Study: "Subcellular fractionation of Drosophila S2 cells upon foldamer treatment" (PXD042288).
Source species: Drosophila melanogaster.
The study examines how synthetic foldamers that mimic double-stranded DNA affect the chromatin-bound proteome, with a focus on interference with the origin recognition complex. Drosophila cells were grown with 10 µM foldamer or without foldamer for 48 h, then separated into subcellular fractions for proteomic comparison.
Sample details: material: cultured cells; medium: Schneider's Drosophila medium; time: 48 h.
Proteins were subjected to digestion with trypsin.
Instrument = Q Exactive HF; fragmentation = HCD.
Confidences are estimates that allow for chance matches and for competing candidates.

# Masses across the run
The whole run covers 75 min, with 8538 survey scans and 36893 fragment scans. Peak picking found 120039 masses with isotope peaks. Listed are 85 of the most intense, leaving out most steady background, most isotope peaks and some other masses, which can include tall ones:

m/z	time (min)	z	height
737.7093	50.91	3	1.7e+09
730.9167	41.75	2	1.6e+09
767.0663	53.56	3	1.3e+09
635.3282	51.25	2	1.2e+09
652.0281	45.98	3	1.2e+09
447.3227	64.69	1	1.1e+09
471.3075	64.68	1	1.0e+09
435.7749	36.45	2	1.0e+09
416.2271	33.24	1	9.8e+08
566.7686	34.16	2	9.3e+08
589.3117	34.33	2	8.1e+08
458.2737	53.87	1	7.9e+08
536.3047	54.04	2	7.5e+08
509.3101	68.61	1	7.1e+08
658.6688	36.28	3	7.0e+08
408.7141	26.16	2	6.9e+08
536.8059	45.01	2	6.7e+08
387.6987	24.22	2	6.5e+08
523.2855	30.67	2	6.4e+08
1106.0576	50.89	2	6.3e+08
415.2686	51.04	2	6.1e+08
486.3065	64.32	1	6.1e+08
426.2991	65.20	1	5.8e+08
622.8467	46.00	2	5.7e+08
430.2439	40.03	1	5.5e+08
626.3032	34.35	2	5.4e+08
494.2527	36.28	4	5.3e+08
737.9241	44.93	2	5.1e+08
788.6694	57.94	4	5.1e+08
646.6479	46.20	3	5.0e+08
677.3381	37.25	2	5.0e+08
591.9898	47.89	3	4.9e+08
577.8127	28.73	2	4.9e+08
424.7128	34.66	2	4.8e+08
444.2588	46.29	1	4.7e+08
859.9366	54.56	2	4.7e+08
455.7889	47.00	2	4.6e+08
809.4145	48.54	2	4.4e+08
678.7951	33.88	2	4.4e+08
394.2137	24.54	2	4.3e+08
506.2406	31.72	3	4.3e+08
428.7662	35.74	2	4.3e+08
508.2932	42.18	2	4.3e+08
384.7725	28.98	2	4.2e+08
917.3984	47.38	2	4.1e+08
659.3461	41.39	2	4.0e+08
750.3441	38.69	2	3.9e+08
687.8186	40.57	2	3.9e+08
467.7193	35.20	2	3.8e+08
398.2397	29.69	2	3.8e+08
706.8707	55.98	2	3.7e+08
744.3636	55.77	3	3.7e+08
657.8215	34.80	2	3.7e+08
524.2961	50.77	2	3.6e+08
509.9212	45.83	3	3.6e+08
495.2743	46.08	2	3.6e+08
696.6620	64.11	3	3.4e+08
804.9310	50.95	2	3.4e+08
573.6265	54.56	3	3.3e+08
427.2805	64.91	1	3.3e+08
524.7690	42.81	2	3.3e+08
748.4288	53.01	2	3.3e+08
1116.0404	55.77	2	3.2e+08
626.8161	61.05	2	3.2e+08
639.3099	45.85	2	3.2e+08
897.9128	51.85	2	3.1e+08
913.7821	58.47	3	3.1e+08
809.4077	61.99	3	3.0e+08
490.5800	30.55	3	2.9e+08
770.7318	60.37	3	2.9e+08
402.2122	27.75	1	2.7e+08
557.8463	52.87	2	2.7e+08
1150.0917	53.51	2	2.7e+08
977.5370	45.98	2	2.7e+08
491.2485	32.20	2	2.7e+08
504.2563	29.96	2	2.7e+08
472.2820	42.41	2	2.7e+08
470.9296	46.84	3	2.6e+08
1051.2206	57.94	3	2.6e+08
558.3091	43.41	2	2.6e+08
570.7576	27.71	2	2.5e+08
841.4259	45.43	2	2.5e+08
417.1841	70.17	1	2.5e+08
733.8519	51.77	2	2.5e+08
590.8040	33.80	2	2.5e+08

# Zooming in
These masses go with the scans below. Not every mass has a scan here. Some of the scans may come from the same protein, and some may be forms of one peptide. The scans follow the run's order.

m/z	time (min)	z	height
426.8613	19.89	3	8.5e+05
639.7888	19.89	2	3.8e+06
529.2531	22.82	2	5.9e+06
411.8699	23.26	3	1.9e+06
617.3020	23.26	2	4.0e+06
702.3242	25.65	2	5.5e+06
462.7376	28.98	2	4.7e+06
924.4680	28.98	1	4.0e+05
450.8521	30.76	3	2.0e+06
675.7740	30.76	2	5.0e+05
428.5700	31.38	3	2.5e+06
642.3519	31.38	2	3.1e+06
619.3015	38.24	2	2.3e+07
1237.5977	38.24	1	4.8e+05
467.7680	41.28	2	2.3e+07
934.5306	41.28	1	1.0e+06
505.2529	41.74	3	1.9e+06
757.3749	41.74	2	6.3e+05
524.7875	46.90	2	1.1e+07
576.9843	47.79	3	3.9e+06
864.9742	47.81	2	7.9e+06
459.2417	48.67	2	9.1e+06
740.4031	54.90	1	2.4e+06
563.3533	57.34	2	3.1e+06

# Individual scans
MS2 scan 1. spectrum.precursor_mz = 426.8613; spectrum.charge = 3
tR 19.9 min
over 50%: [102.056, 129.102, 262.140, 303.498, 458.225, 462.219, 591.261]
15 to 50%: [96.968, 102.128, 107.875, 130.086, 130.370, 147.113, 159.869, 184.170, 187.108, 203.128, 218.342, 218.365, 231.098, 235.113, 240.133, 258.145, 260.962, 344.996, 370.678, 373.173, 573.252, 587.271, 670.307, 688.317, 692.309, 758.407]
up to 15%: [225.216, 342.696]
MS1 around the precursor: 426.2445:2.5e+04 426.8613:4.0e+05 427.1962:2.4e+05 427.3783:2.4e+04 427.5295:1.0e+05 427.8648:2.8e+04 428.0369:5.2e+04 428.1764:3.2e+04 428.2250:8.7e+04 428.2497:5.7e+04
Peptide matches:
  KEEAETEAEDK 0.99
Labelled peaks: {"102.056": "immonium E", "129.102": "y1-H2O", "130.086": "y1-NH3", "147.113": "y1", "231.098": "int. ET", "240.133": "b2-H2O", "258.145": "b2", "262.140": "y2", "373.173": "y3-H2O", "458.225": "b4", "462.219": "y4", "573.252": "y5-H2O", "587.271": "b5", "591.261": "y5", "670.307": "b6-H2O", "688.317": "b6", "692.309": "y6"}

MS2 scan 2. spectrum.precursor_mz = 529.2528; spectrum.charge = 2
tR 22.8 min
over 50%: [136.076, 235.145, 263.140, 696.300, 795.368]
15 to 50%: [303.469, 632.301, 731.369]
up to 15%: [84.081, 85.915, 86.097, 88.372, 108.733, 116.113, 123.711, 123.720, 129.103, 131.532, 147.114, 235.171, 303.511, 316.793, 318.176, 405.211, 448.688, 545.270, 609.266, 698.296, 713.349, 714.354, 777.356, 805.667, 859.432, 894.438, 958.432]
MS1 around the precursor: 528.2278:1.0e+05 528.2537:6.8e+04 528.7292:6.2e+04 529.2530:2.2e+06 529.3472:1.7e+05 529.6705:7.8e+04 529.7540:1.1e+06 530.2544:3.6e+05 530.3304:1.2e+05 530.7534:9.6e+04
Peptide matches:
  VYVSGM[Oxidation]SGNK 0.99
Labelled peaks: {"84.081": "immonium K-NH3", "129.103": "y1-H2O", "136.076": "immonium Y", "147.114": "y1", "235.145": "a2", "263.140": "b2", "318.176": "y3", "405.211": "y4", "545.270": "y6-CH4SO", "609.266": "y6", "632.301": "y7-CH4SO", "696.300": "y7", "731.369": "y8-CH4SO", "777.356": "y8-H2O", "795.368": "y8", "894.438": "y9-CH4SO", "958.432": "y9"}

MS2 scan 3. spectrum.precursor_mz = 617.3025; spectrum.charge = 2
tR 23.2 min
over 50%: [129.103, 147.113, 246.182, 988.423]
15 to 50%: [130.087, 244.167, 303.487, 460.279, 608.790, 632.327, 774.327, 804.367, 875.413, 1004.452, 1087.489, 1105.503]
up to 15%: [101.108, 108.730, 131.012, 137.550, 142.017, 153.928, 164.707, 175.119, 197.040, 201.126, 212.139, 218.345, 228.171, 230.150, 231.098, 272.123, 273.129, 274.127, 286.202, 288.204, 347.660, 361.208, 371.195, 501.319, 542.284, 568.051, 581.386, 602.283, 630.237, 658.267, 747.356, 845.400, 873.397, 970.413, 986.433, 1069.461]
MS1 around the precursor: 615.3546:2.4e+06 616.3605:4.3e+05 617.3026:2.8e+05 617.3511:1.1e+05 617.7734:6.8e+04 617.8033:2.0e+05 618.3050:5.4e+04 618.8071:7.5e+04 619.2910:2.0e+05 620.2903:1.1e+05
Peptide matches:
  KTEAGDGDVDVK 0.99
Labelled peaks: {"101.108": "a1", "129.103": "y1-H2O", "130.087": "y1-NH3", "147.113": "y1", "212.139": "b2-H2O", "228.171": "y2-H2O", "230.150": "b2", "231.098": "int. TE", "246.182": "y2", "272.123": "int. GDV", "361.208": "y3", "460.279": "y4", "602.283": "b6", "608.790": "prec-NH3++", "632.327": "y6", "747.356": "y7", "774.327": "b8", "804.367": "y8", "845.400": "a9", "873.397": "b9", "875.413": "y9", "970.413": "b10-H2O", "986.433": "y10-H2O", "988.423": "b10", "1004.452": "y10", "1087.489": "b11", "1105.503": "y11"}

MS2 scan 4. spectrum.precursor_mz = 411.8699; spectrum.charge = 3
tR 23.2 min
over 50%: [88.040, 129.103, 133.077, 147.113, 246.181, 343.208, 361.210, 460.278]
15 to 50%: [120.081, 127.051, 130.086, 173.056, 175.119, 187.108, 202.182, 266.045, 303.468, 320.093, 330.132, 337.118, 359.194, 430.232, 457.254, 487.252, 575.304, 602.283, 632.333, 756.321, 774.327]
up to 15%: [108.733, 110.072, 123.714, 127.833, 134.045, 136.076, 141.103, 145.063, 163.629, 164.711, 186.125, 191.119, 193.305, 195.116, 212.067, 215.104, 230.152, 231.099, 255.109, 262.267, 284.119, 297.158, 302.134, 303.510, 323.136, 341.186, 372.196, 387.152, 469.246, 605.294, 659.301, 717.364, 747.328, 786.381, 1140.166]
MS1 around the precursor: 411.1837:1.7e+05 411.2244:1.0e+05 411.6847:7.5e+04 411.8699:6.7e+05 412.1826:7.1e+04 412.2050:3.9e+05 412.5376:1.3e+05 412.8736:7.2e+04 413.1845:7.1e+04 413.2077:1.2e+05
The same neutral mass as scan 3, at another charge and at about the same time. The peaks in common include scan 3's b2, b6, b8, y1, y2, y3, y4 and y6.
Peptide matches:
  KTEAGDGDVDVK 0.99
Labelled peaks: {"88.040": "immonium D", "129.103": "y1-H2O", "130.086": "y1-NH3", "145.063": "int. GD-CO", "147.113": "y1", "173.056": "int. GD", "187.108": "int. DV-CO", "215.104": "int. DV", "230.152": "b2", "231.099": "int. TE", "246.181": "y2", "302.134": "int. TEA", "330.132": "int. DVD", "341.186": "b3-H2O", "359.194": "b3", "361.210": "y3", "387.152": "int. DGDV", "430.232": "b4", "460.278": "y4", "469.246": "b5-H2O", "487.252": "b5", "575.304": "y5", "602.283": "b6", "632.333": "y6", "659.301": "b7", "756.321": "b8-H2O", "774.327": "b8"}

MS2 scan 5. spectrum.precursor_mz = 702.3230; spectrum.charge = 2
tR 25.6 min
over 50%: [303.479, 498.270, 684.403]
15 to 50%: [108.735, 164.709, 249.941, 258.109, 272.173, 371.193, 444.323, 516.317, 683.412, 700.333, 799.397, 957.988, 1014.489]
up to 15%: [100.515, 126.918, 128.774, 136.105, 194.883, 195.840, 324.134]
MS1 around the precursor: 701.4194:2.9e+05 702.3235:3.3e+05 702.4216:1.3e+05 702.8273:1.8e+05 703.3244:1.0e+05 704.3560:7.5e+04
Peptide matches:
  STSNGGTVSDPEPR 0.90
Labelled peaks: {"258.109": "b3-H2O", "272.173": "y2", "498.270": "y4", "700.333": "y6", "799.397": "y7", "1014.489": "y10"}

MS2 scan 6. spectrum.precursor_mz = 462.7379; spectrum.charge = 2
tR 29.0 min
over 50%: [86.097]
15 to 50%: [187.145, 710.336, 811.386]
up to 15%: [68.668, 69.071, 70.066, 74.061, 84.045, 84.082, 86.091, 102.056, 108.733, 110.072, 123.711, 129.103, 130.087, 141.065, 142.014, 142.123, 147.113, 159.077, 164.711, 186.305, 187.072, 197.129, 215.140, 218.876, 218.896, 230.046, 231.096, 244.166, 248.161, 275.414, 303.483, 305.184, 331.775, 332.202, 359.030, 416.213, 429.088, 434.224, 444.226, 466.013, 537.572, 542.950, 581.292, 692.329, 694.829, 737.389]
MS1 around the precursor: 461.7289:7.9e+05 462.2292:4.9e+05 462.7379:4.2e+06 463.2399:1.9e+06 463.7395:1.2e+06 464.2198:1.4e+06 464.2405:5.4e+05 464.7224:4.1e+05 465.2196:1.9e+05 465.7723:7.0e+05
Peptide matches:
  ITEFEGTK 0.99
Labelled peaks: {"74.061": "immonium T", "84.045": "immonium E-H2O", "84.082": "immonium K-NH3", "86.097": "immonium L/I", "102.056": "immonium E", "129.103": "y1-H2O", "130.087": "y1-NH3", "141.065": "int. GT-H2O", "147.113": "y1", "159.077": "int. GT", "187.072": "int. EG", "187.145": "a2", "197.129": "b2-H2O", "215.140": "b2", "231.096": "int. TE", "248.161": "y2", "305.184": "y3", "416.213": "y4-H2O", "434.224": "y4", "581.292": "y5", "692.329": "y6-H2O", "710.336": "y6", "811.386": "y7"}

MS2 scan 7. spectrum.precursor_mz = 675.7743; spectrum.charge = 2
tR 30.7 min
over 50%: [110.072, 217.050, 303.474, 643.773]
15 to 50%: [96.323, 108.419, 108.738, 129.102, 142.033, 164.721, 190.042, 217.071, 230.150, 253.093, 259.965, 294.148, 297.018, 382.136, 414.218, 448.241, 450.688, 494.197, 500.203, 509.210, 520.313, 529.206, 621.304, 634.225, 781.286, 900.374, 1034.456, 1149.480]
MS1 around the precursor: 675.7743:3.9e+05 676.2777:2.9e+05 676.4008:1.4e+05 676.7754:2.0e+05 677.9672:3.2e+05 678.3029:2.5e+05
Peptide matches:
  HDEHDFFEM[Oxidation]K 0.99
Labelled peaks: {"110.072": "immonium H", "129.102": "y1-H2O", "230.150": "y2-CH4SO", "253.093": "b2", "294.148": "y2", "382.136": "b3", "529.206": "b8++", "634.225": "b5", "643.773": "prec-CH4SO++", "781.286": "b6", "1034.456": "y8-CH4SO", "1149.480": "y9-CH4SO"}

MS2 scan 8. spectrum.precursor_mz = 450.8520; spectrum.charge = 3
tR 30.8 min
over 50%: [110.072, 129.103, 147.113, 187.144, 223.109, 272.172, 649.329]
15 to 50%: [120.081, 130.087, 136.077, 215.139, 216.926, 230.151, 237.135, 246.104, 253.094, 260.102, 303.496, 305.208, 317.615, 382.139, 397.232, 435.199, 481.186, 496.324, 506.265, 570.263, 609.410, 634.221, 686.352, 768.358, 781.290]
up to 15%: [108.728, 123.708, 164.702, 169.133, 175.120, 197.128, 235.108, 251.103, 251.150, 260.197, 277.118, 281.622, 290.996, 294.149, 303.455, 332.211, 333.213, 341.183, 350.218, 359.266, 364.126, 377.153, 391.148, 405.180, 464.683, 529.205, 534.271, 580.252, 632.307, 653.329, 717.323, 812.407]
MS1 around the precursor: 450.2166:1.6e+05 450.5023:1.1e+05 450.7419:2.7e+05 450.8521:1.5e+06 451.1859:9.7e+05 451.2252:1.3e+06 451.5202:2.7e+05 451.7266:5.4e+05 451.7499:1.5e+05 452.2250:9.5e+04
Same neutral mass as scan 7, at another charge and at about the same time. Recurring here: scan 7's b2, b3, b5, b6, b8++ and y2.
Peptide matches:
  HDEHDFFEM[Oxidation]K 0.99
Labelled peaks: {"110.072": "immonium H", "120.081": "immonium F", "129.103": "y1-H2O", "130.087": "y1-NH3", "147.113": "y1", "230.151": "y2-CH4SO", "253.094": "b2", "260.102": "b4++", "277.118": "y2-NH3", "294.149": "y2", "317.615": "b5++", "364.126": "b3-H2O", "382.139": "b3", "391.148": "b6++", "405.180": "y3-H2O", "464.683": "b7++", "506.265": "y4-CH4SO", "529.205": "b8++", "570.263": "y4", "634.221": "b5", "653.329": "y5-CH4SO", "717.323": "y5", "768.358": "y6-CH4SO", "781.290": "b6"}

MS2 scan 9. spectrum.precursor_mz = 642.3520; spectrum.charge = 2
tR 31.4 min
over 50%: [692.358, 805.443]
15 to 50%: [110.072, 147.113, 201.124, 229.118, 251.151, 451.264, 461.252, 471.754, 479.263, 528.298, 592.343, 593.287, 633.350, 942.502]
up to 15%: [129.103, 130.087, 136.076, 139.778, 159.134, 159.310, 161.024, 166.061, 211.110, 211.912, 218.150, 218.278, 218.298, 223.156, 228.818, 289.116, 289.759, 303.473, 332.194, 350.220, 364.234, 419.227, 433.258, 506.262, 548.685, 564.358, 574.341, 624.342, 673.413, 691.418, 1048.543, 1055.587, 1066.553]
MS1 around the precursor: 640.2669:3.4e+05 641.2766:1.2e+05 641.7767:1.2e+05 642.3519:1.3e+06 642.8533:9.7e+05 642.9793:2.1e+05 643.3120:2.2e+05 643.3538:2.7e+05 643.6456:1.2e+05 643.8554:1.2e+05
Peptide matches:
  EVLHIVSSSNAK 0.99
Labelled peaks: {"110.072": "immonium H", "129.103": "y1-H2O", "130.087": "y1-NH3", "147.113": "y1", "201.124": "a2", "211.110": "b2-H2O", "218.150": "y2", "223.156": "int. LH-CO", "229.118": "b2", "251.151": "int. LH", "289.116": "int. SSN", "332.194": "y3", "350.220": "int. VLH", "364.234": "int. LHI", "419.227": "y4", "451.264": "a4", "461.252": "b4-H2O", "471.754": "y9++", "479.263": "b4", "506.262": "y5", "528.298": "y10++", "574.341": "b5-H2O", "592.343": "b5", "593.287": "y6", "633.350": "prec-H2O++", "673.413": "b6-H2O", "691.418": "b6", "692.358": "y7", "805.443": "y8", "942.502": "y9", "1048.543": "b10-H2O", "1055.587": "y10", "1066.553": "b10"}

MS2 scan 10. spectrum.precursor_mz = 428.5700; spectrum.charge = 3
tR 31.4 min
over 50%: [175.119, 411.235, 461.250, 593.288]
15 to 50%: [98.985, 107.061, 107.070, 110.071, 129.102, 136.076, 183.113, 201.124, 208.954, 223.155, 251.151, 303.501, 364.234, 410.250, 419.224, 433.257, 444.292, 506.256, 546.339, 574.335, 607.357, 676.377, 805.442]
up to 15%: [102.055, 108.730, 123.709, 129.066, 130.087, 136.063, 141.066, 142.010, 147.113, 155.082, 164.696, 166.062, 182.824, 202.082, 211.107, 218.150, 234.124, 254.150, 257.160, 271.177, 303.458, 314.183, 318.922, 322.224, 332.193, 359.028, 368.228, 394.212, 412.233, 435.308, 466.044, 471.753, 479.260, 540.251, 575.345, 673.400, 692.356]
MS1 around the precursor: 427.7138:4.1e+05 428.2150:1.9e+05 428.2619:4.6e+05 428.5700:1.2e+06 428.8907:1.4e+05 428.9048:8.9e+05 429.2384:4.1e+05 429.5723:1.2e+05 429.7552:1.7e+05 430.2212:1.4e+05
Same neutral mass as scan 9, at another charge and at about the same time. Recurring here: scan 9's y2, y3, y4, y5, y6, y7, y8 and y9++.
Peptide matches:
  EVLHIVSSSNAK 0.99
Labelled peaks: {"102.055": "a1", "110.071": "immonium H", "129.102": "y1-H2O", "130.087": "y1-NH3", "147.113": "y1", "201.124": "a2", "211.107": "b2-H2O", "218.150": "y2", "314.183": "y3-H2O", "332.193": "y3", "364.234": "int. LHI", "419.224": "y4", "461.250": "b4-H2O", "471.753": "y9++", "479.260": "b4", "506.256": "y5", "574.335": "b5-H2O", "593.288": "y6", "673.400": "b6-H2O", "692.356": "y7", "805.442": "y8"}

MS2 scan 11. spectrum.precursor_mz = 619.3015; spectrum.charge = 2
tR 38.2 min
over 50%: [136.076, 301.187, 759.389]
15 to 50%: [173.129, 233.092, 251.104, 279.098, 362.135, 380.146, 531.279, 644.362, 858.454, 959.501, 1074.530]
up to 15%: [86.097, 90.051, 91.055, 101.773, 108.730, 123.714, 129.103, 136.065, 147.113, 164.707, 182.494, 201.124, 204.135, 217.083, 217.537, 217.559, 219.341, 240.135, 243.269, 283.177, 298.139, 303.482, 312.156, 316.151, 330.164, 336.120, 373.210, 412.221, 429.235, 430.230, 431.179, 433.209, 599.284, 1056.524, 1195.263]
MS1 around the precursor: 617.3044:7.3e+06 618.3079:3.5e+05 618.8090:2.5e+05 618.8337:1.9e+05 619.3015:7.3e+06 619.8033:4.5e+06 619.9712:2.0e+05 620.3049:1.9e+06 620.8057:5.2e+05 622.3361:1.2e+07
Peptide matches:
  YDTVDITEPGK 0.99
Labelled peaks: {"86.097": "immonium L/I", "129.103": "y1-H2O", "136.076": "immonium Y", "147.113": "y1", "173.129": "int. TV-CO", "201.124": "int. TV", "204.135": "y2", "217.083": "int. DT", "251.104": "a2", "279.098": "b2", "283.177": "y3-H2O", "298.139": "int. DTV-H2O", "301.187": "y3", "312.156": "int. DIT-H2O", "316.151": "int. DTV", "330.164": "int. DIT", "362.135": "b3-H2O", "380.146": "b3", "412.221": "y4-H2O", "429.235": "int. TVDI", "430.230": "y4", "431.179": "int. DTVD", "531.279": "y5", "644.362": "y6", "759.389": "y7", "858.454": "y8", "959.501": "y9", "1056.524": "y10-H2O", "1074.530": "y10"}

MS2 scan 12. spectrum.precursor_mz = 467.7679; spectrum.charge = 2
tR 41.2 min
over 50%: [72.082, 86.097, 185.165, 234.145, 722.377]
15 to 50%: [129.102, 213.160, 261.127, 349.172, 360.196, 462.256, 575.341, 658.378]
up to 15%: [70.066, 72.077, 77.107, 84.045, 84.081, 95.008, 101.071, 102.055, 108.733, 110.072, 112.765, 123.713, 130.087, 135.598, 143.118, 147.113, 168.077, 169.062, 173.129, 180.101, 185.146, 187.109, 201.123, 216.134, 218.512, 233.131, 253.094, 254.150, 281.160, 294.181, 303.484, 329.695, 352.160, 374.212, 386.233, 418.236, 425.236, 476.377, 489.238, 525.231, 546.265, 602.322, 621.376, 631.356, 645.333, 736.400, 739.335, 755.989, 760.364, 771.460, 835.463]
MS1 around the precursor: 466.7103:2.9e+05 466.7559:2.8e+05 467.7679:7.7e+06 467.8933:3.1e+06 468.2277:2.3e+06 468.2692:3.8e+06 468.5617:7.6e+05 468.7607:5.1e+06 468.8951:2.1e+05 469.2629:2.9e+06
Peptide matches:
  VLM[Oxidation]ILDSK 0.99
Labelled peaks: {"72.082": "immonium V", "84.081": "immonium K-NH3", "86.097": "immonium L/I", "129.102": "y1-H2O", "130.087": "y1-NH3", "147.113": "y1", "185.165": "a2", "213.160": "b2", "216.134": "y2-H2O", "233.131": "int. LM[Oxidation]-CO", "234.145": "y2", "261.127": "int. LM[Oxidation]", "349.172": "y3", "360.196": "b3", "374.212": "int. LM[Oxidation]I", "386.233": "y7-CH4SO++", "418.236": "y7++", "462.256": "y4", "489.238": "int. M[Oxidation]ILD", "575.341": "y5", "658.378": "y6-CH4SO", "722.377": "y6", "771.460": "y7-CH4SO", "835.463": "y7"}

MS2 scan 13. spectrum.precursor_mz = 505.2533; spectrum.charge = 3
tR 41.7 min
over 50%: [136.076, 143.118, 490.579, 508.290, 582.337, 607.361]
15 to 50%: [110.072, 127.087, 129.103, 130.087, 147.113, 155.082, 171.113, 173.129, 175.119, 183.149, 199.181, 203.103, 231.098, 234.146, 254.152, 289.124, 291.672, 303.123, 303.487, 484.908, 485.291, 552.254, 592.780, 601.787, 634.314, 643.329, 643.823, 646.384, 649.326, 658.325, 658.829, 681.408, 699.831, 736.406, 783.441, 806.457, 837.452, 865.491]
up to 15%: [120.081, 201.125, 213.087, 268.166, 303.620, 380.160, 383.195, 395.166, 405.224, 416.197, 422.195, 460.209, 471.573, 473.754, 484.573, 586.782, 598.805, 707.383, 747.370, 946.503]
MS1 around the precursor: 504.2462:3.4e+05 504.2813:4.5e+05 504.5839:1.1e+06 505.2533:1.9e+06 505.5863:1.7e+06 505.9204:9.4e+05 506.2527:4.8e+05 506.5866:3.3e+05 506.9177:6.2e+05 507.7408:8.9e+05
Peptide matches:
  LSDSYYHADLLSK selected as M+2 0.98
Labelled peaks: {"110.072": "immonium H", "129.103": "y1-H2O", "130.087": "y1-NH3", "136.076": "immonium Y", "147.113": "y1", "173.129": "a2", "201.125": "b2", "234.146": "y2", "460.209": "b8-H2O++", "473.754": "y8++", "598.805": "y10++", "646.384": "y6", "699.831": "y12++", "783.441": "y7", "946.503": "y8"}

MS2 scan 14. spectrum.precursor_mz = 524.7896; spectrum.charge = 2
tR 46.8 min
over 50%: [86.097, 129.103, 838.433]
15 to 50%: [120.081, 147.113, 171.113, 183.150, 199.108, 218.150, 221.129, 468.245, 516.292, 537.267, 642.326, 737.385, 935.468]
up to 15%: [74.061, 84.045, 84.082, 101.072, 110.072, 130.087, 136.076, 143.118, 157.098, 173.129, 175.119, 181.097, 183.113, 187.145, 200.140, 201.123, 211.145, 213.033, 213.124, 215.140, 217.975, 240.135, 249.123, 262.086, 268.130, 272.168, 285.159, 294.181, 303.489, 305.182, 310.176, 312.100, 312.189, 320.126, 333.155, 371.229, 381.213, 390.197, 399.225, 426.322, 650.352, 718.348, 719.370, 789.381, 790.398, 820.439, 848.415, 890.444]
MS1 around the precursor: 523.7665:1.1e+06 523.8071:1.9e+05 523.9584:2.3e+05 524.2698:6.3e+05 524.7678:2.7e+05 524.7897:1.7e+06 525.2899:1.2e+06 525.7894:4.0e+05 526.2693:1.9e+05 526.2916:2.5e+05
Peptide matches:
  LPTSLFGDAK 0.99
Labelled peaks: {"74.061": "immonium T", "84.082": "immonium K-NH3", "86.097": "immonium L/I", "120.081": "immonium F", "129.103": "y1-H2O", "130.087": "y1-NH3", "147.113": "y1", "171.113": "int. PT-CO", "181.097": "int. PT-H2O", "183.150": "a2", "199.108": "int. PT", "200.140": "y2-H2O", "201.123": "y2-NH3", "211.145": "b2", "218.150": "y2", "294.181": "b3-H2O", "312.189": "b3", "320.126": "int. FGD", "371.229": "a4", "381.213": "b4-H2O", "390.197": "y4", "399.225": "b4", "468.245": "y9++", "537.267": "y5", "650.352": "y6", "719.370": "y7-H2O", "737.385": "y7", "838.433": "y8"}

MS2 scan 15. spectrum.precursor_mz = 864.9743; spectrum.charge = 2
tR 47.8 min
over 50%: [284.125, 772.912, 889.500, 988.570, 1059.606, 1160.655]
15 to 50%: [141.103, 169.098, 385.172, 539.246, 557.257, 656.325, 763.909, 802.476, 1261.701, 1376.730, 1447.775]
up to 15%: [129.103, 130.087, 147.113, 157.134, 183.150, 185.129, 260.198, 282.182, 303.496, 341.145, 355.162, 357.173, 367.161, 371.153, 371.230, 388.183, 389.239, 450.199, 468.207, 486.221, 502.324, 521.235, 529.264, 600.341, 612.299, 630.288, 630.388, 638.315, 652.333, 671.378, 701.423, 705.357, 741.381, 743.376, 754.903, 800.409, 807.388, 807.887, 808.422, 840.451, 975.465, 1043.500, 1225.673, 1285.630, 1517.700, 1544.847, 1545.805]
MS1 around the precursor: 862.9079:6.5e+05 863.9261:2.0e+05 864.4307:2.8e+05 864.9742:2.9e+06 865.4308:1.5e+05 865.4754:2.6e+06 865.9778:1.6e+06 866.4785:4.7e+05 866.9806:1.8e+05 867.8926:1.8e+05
Peptide matches:
  LAPADTTAVSTAQIELK 0.99
Labelled peaks: {"129.103": "y1-H2O", "130.087": "y1-NH3", "141.103": "int. AP-CO", "147.113": "y1", "157.134": "a2", "169.098": "int. AP", "185.129": "b2", "260.198": "y2", "282.182": "b3", "284.125": "int. PAD", "355.162": "int. APAD", "371.230": "y3-H2O", "385.172": "int. PADT", "388.183": "int. STAQ", "389.239": "y3", "486.221": "int. PADTT", "502.324": "y4", "557.257": "int. PADTTA", "630.388": "y5", "652.333": "b7-H2O", "701.423": "y6", "741.381": "b8", "763.909": "y15-H2O++", "772.912": "y15++", "802.476": "y7", "808.422": "y16++", "840.451": "b9", "889.500": "y8", "988.570": "y9", "1059.606": "y10", "1160.655": "y11", "1261.701": "y12", "1376.730": "y13", "1447.775": "y14"}

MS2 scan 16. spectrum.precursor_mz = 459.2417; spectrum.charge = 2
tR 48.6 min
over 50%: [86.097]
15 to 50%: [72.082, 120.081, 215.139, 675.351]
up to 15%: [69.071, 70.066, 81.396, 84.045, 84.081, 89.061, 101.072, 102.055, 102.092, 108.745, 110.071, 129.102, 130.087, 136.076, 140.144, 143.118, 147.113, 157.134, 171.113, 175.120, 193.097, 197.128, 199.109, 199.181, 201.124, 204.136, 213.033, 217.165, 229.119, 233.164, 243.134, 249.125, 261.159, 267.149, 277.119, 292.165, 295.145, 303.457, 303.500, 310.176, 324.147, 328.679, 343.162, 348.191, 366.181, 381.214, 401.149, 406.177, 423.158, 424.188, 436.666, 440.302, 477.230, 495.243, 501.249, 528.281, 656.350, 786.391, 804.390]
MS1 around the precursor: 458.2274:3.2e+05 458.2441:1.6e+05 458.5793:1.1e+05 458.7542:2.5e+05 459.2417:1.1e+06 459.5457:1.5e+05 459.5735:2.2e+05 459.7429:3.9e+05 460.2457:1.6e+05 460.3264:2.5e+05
Peptide matches:
  IEFFAYK 0.99
Labelled peaks: {"84.045": "immonium E-H2O", "84.081": "immonium K-NH3", "86.097": "immonium L/I", "102.055": "immonium E", "120.081": "immonium F", "129.102": "y1-H2O", "130.087": "y1-NH3", "136.076": "immonium Y", "147.113": "y1", "215.139": "a2", "243.134": "b2", "249.125": "int. EF-CO", "267.149": "int. FF-CO", "277.119": "int. EF", "292.165": "y2-H2O", "295.145": "int. FF", "310.176": "y2", "366.181": "int. FFA", "381.214": "y3", "406.177": "int. EFF-H2O", "424.188": "int. EFF", "528.281": "y4", "675.351": "y5", "786.391": "y6-H2O", "804.390": "y6"}

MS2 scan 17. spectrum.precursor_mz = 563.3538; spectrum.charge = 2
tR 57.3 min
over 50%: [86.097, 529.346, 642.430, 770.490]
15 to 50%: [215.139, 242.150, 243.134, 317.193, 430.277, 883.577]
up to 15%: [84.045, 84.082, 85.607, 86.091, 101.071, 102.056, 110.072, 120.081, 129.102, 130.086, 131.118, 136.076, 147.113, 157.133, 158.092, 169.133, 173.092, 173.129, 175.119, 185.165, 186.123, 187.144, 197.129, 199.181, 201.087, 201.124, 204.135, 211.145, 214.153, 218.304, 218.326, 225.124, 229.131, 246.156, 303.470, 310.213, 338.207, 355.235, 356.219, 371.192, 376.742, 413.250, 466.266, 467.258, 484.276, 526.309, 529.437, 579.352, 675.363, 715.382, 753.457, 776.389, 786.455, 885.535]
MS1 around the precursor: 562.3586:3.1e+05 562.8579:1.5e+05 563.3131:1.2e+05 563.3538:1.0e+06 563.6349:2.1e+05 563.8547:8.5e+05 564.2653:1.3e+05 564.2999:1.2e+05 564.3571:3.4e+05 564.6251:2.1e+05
Peptide matches:
  ELLQLVIAAR 0.99
Labelled peaks: {"84.045": "immonium E-H2O", "86.097": "immonium L/I", "101.071": "immonium Q", "102.056": "a1", "158.092": "y1-NH3", "175.119": "y1", "214.153": "int. LQ-CO", "215.139": "a2", "225.124": "b2-H2O", "229.131": "y2-NH3", "242.150": "int. LQ", "243.134": "b2", "246.156": "y2", "317.193": "y3", "338.207": "b3-H2O", "355.235": "int. LLQ", "356.219": "b3", "413.250": "y4-NH3", "430.277": "y4", "466.266": "b4-H2O", "484.276": "b4", "529.346": "y5", "579.352": "b5-H2O", "642.430": "y6", "753.457": "y7-NH3", "770.490": "y7", "883.577": "y8"}

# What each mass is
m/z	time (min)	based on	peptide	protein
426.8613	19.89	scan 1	KEEAETEAEDK	Sh3beta
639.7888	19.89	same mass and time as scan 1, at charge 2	KEEAETEAEDK	Sh3beta
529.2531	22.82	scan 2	VYVSGM[Oxidation]SGNK	Sh3beta
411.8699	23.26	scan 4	KTEAGDGDVDVK	Sh3beta
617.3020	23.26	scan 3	KTEAGDGDVDVK	Sh3beta
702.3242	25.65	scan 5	STSNGGTVSDPEPR	Sh3beta
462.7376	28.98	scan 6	ITEFEGTK	Adipose-secreted signaling protein (Q9VSK4)
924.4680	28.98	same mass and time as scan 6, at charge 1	ITEFEGTK	Adipose-secreted signaling protein (Q9VSK4)
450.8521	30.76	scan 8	HDEHDFFEM[Oxidation]K	Adipose-secreted signaling protein (Q9VSK4)
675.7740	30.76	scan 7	HDEHDFFEM[Oxidation]K	Adipose-secreted signaling protein (Q9VSK4)
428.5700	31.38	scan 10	EVLHIVSSSNAK	Adipose-secreted signaling protein (Q9VSK4)
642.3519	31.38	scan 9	EVLHIVSSSNAK	Adipose-secreted signaling protein (Q9VSK4)
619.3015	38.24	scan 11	YDTVDITEPGK	Sh3beta
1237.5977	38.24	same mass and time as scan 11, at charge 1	YDTVDITEPGK	Sh3beta
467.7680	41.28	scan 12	VLM[Oxidation]ILDSK	Sh3beta
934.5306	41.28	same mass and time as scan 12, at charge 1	VLM[Oxidation]ILDSK	Sh3beta
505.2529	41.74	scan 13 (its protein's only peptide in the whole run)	LSDSYYHADLLSK selected as M+2	Orp8 (rests on one peptide)
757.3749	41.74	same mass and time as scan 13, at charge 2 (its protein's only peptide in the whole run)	LSDSYYHADLLSK selected as M+2	Orp8 (rests on one peptide)
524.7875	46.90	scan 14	LPTSLFGDAK	Adipose-secreted signaling protein (Q9VSK4)
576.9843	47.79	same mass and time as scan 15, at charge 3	LAPADTTAVSTAQIELK	Sh3beta
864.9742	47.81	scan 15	LAPADTTAVSTAQIELK	Sh3beta
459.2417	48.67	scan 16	IEFFAYK	Adipose-secreted signaling protein (Q9VSK4)
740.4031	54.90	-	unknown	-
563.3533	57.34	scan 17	ELLQLVIAAR	Adipose-secreted signaling protein (Q9VSK4)

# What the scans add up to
- Scans 1, 2, 3, 4, 5, 11, 12 and 15: 7 peptides of SH3 domain-binding glutamic acid-rich protein homolog (Sh3beta, Q9NFP5). These scans cover residues 5-14, 23-30, 34-44, 55-68, 103-119 and 127-149 of its 158 residues.
- Scans 6, 7, 8, 9, 10, 14, 16 and 17: 6 peptides of Adipose-secreted signaling protein (Dmel\CG6983, Q9VSK4). These scans cover residues 61-70, 90-114 and 120-141 of its 180 residues.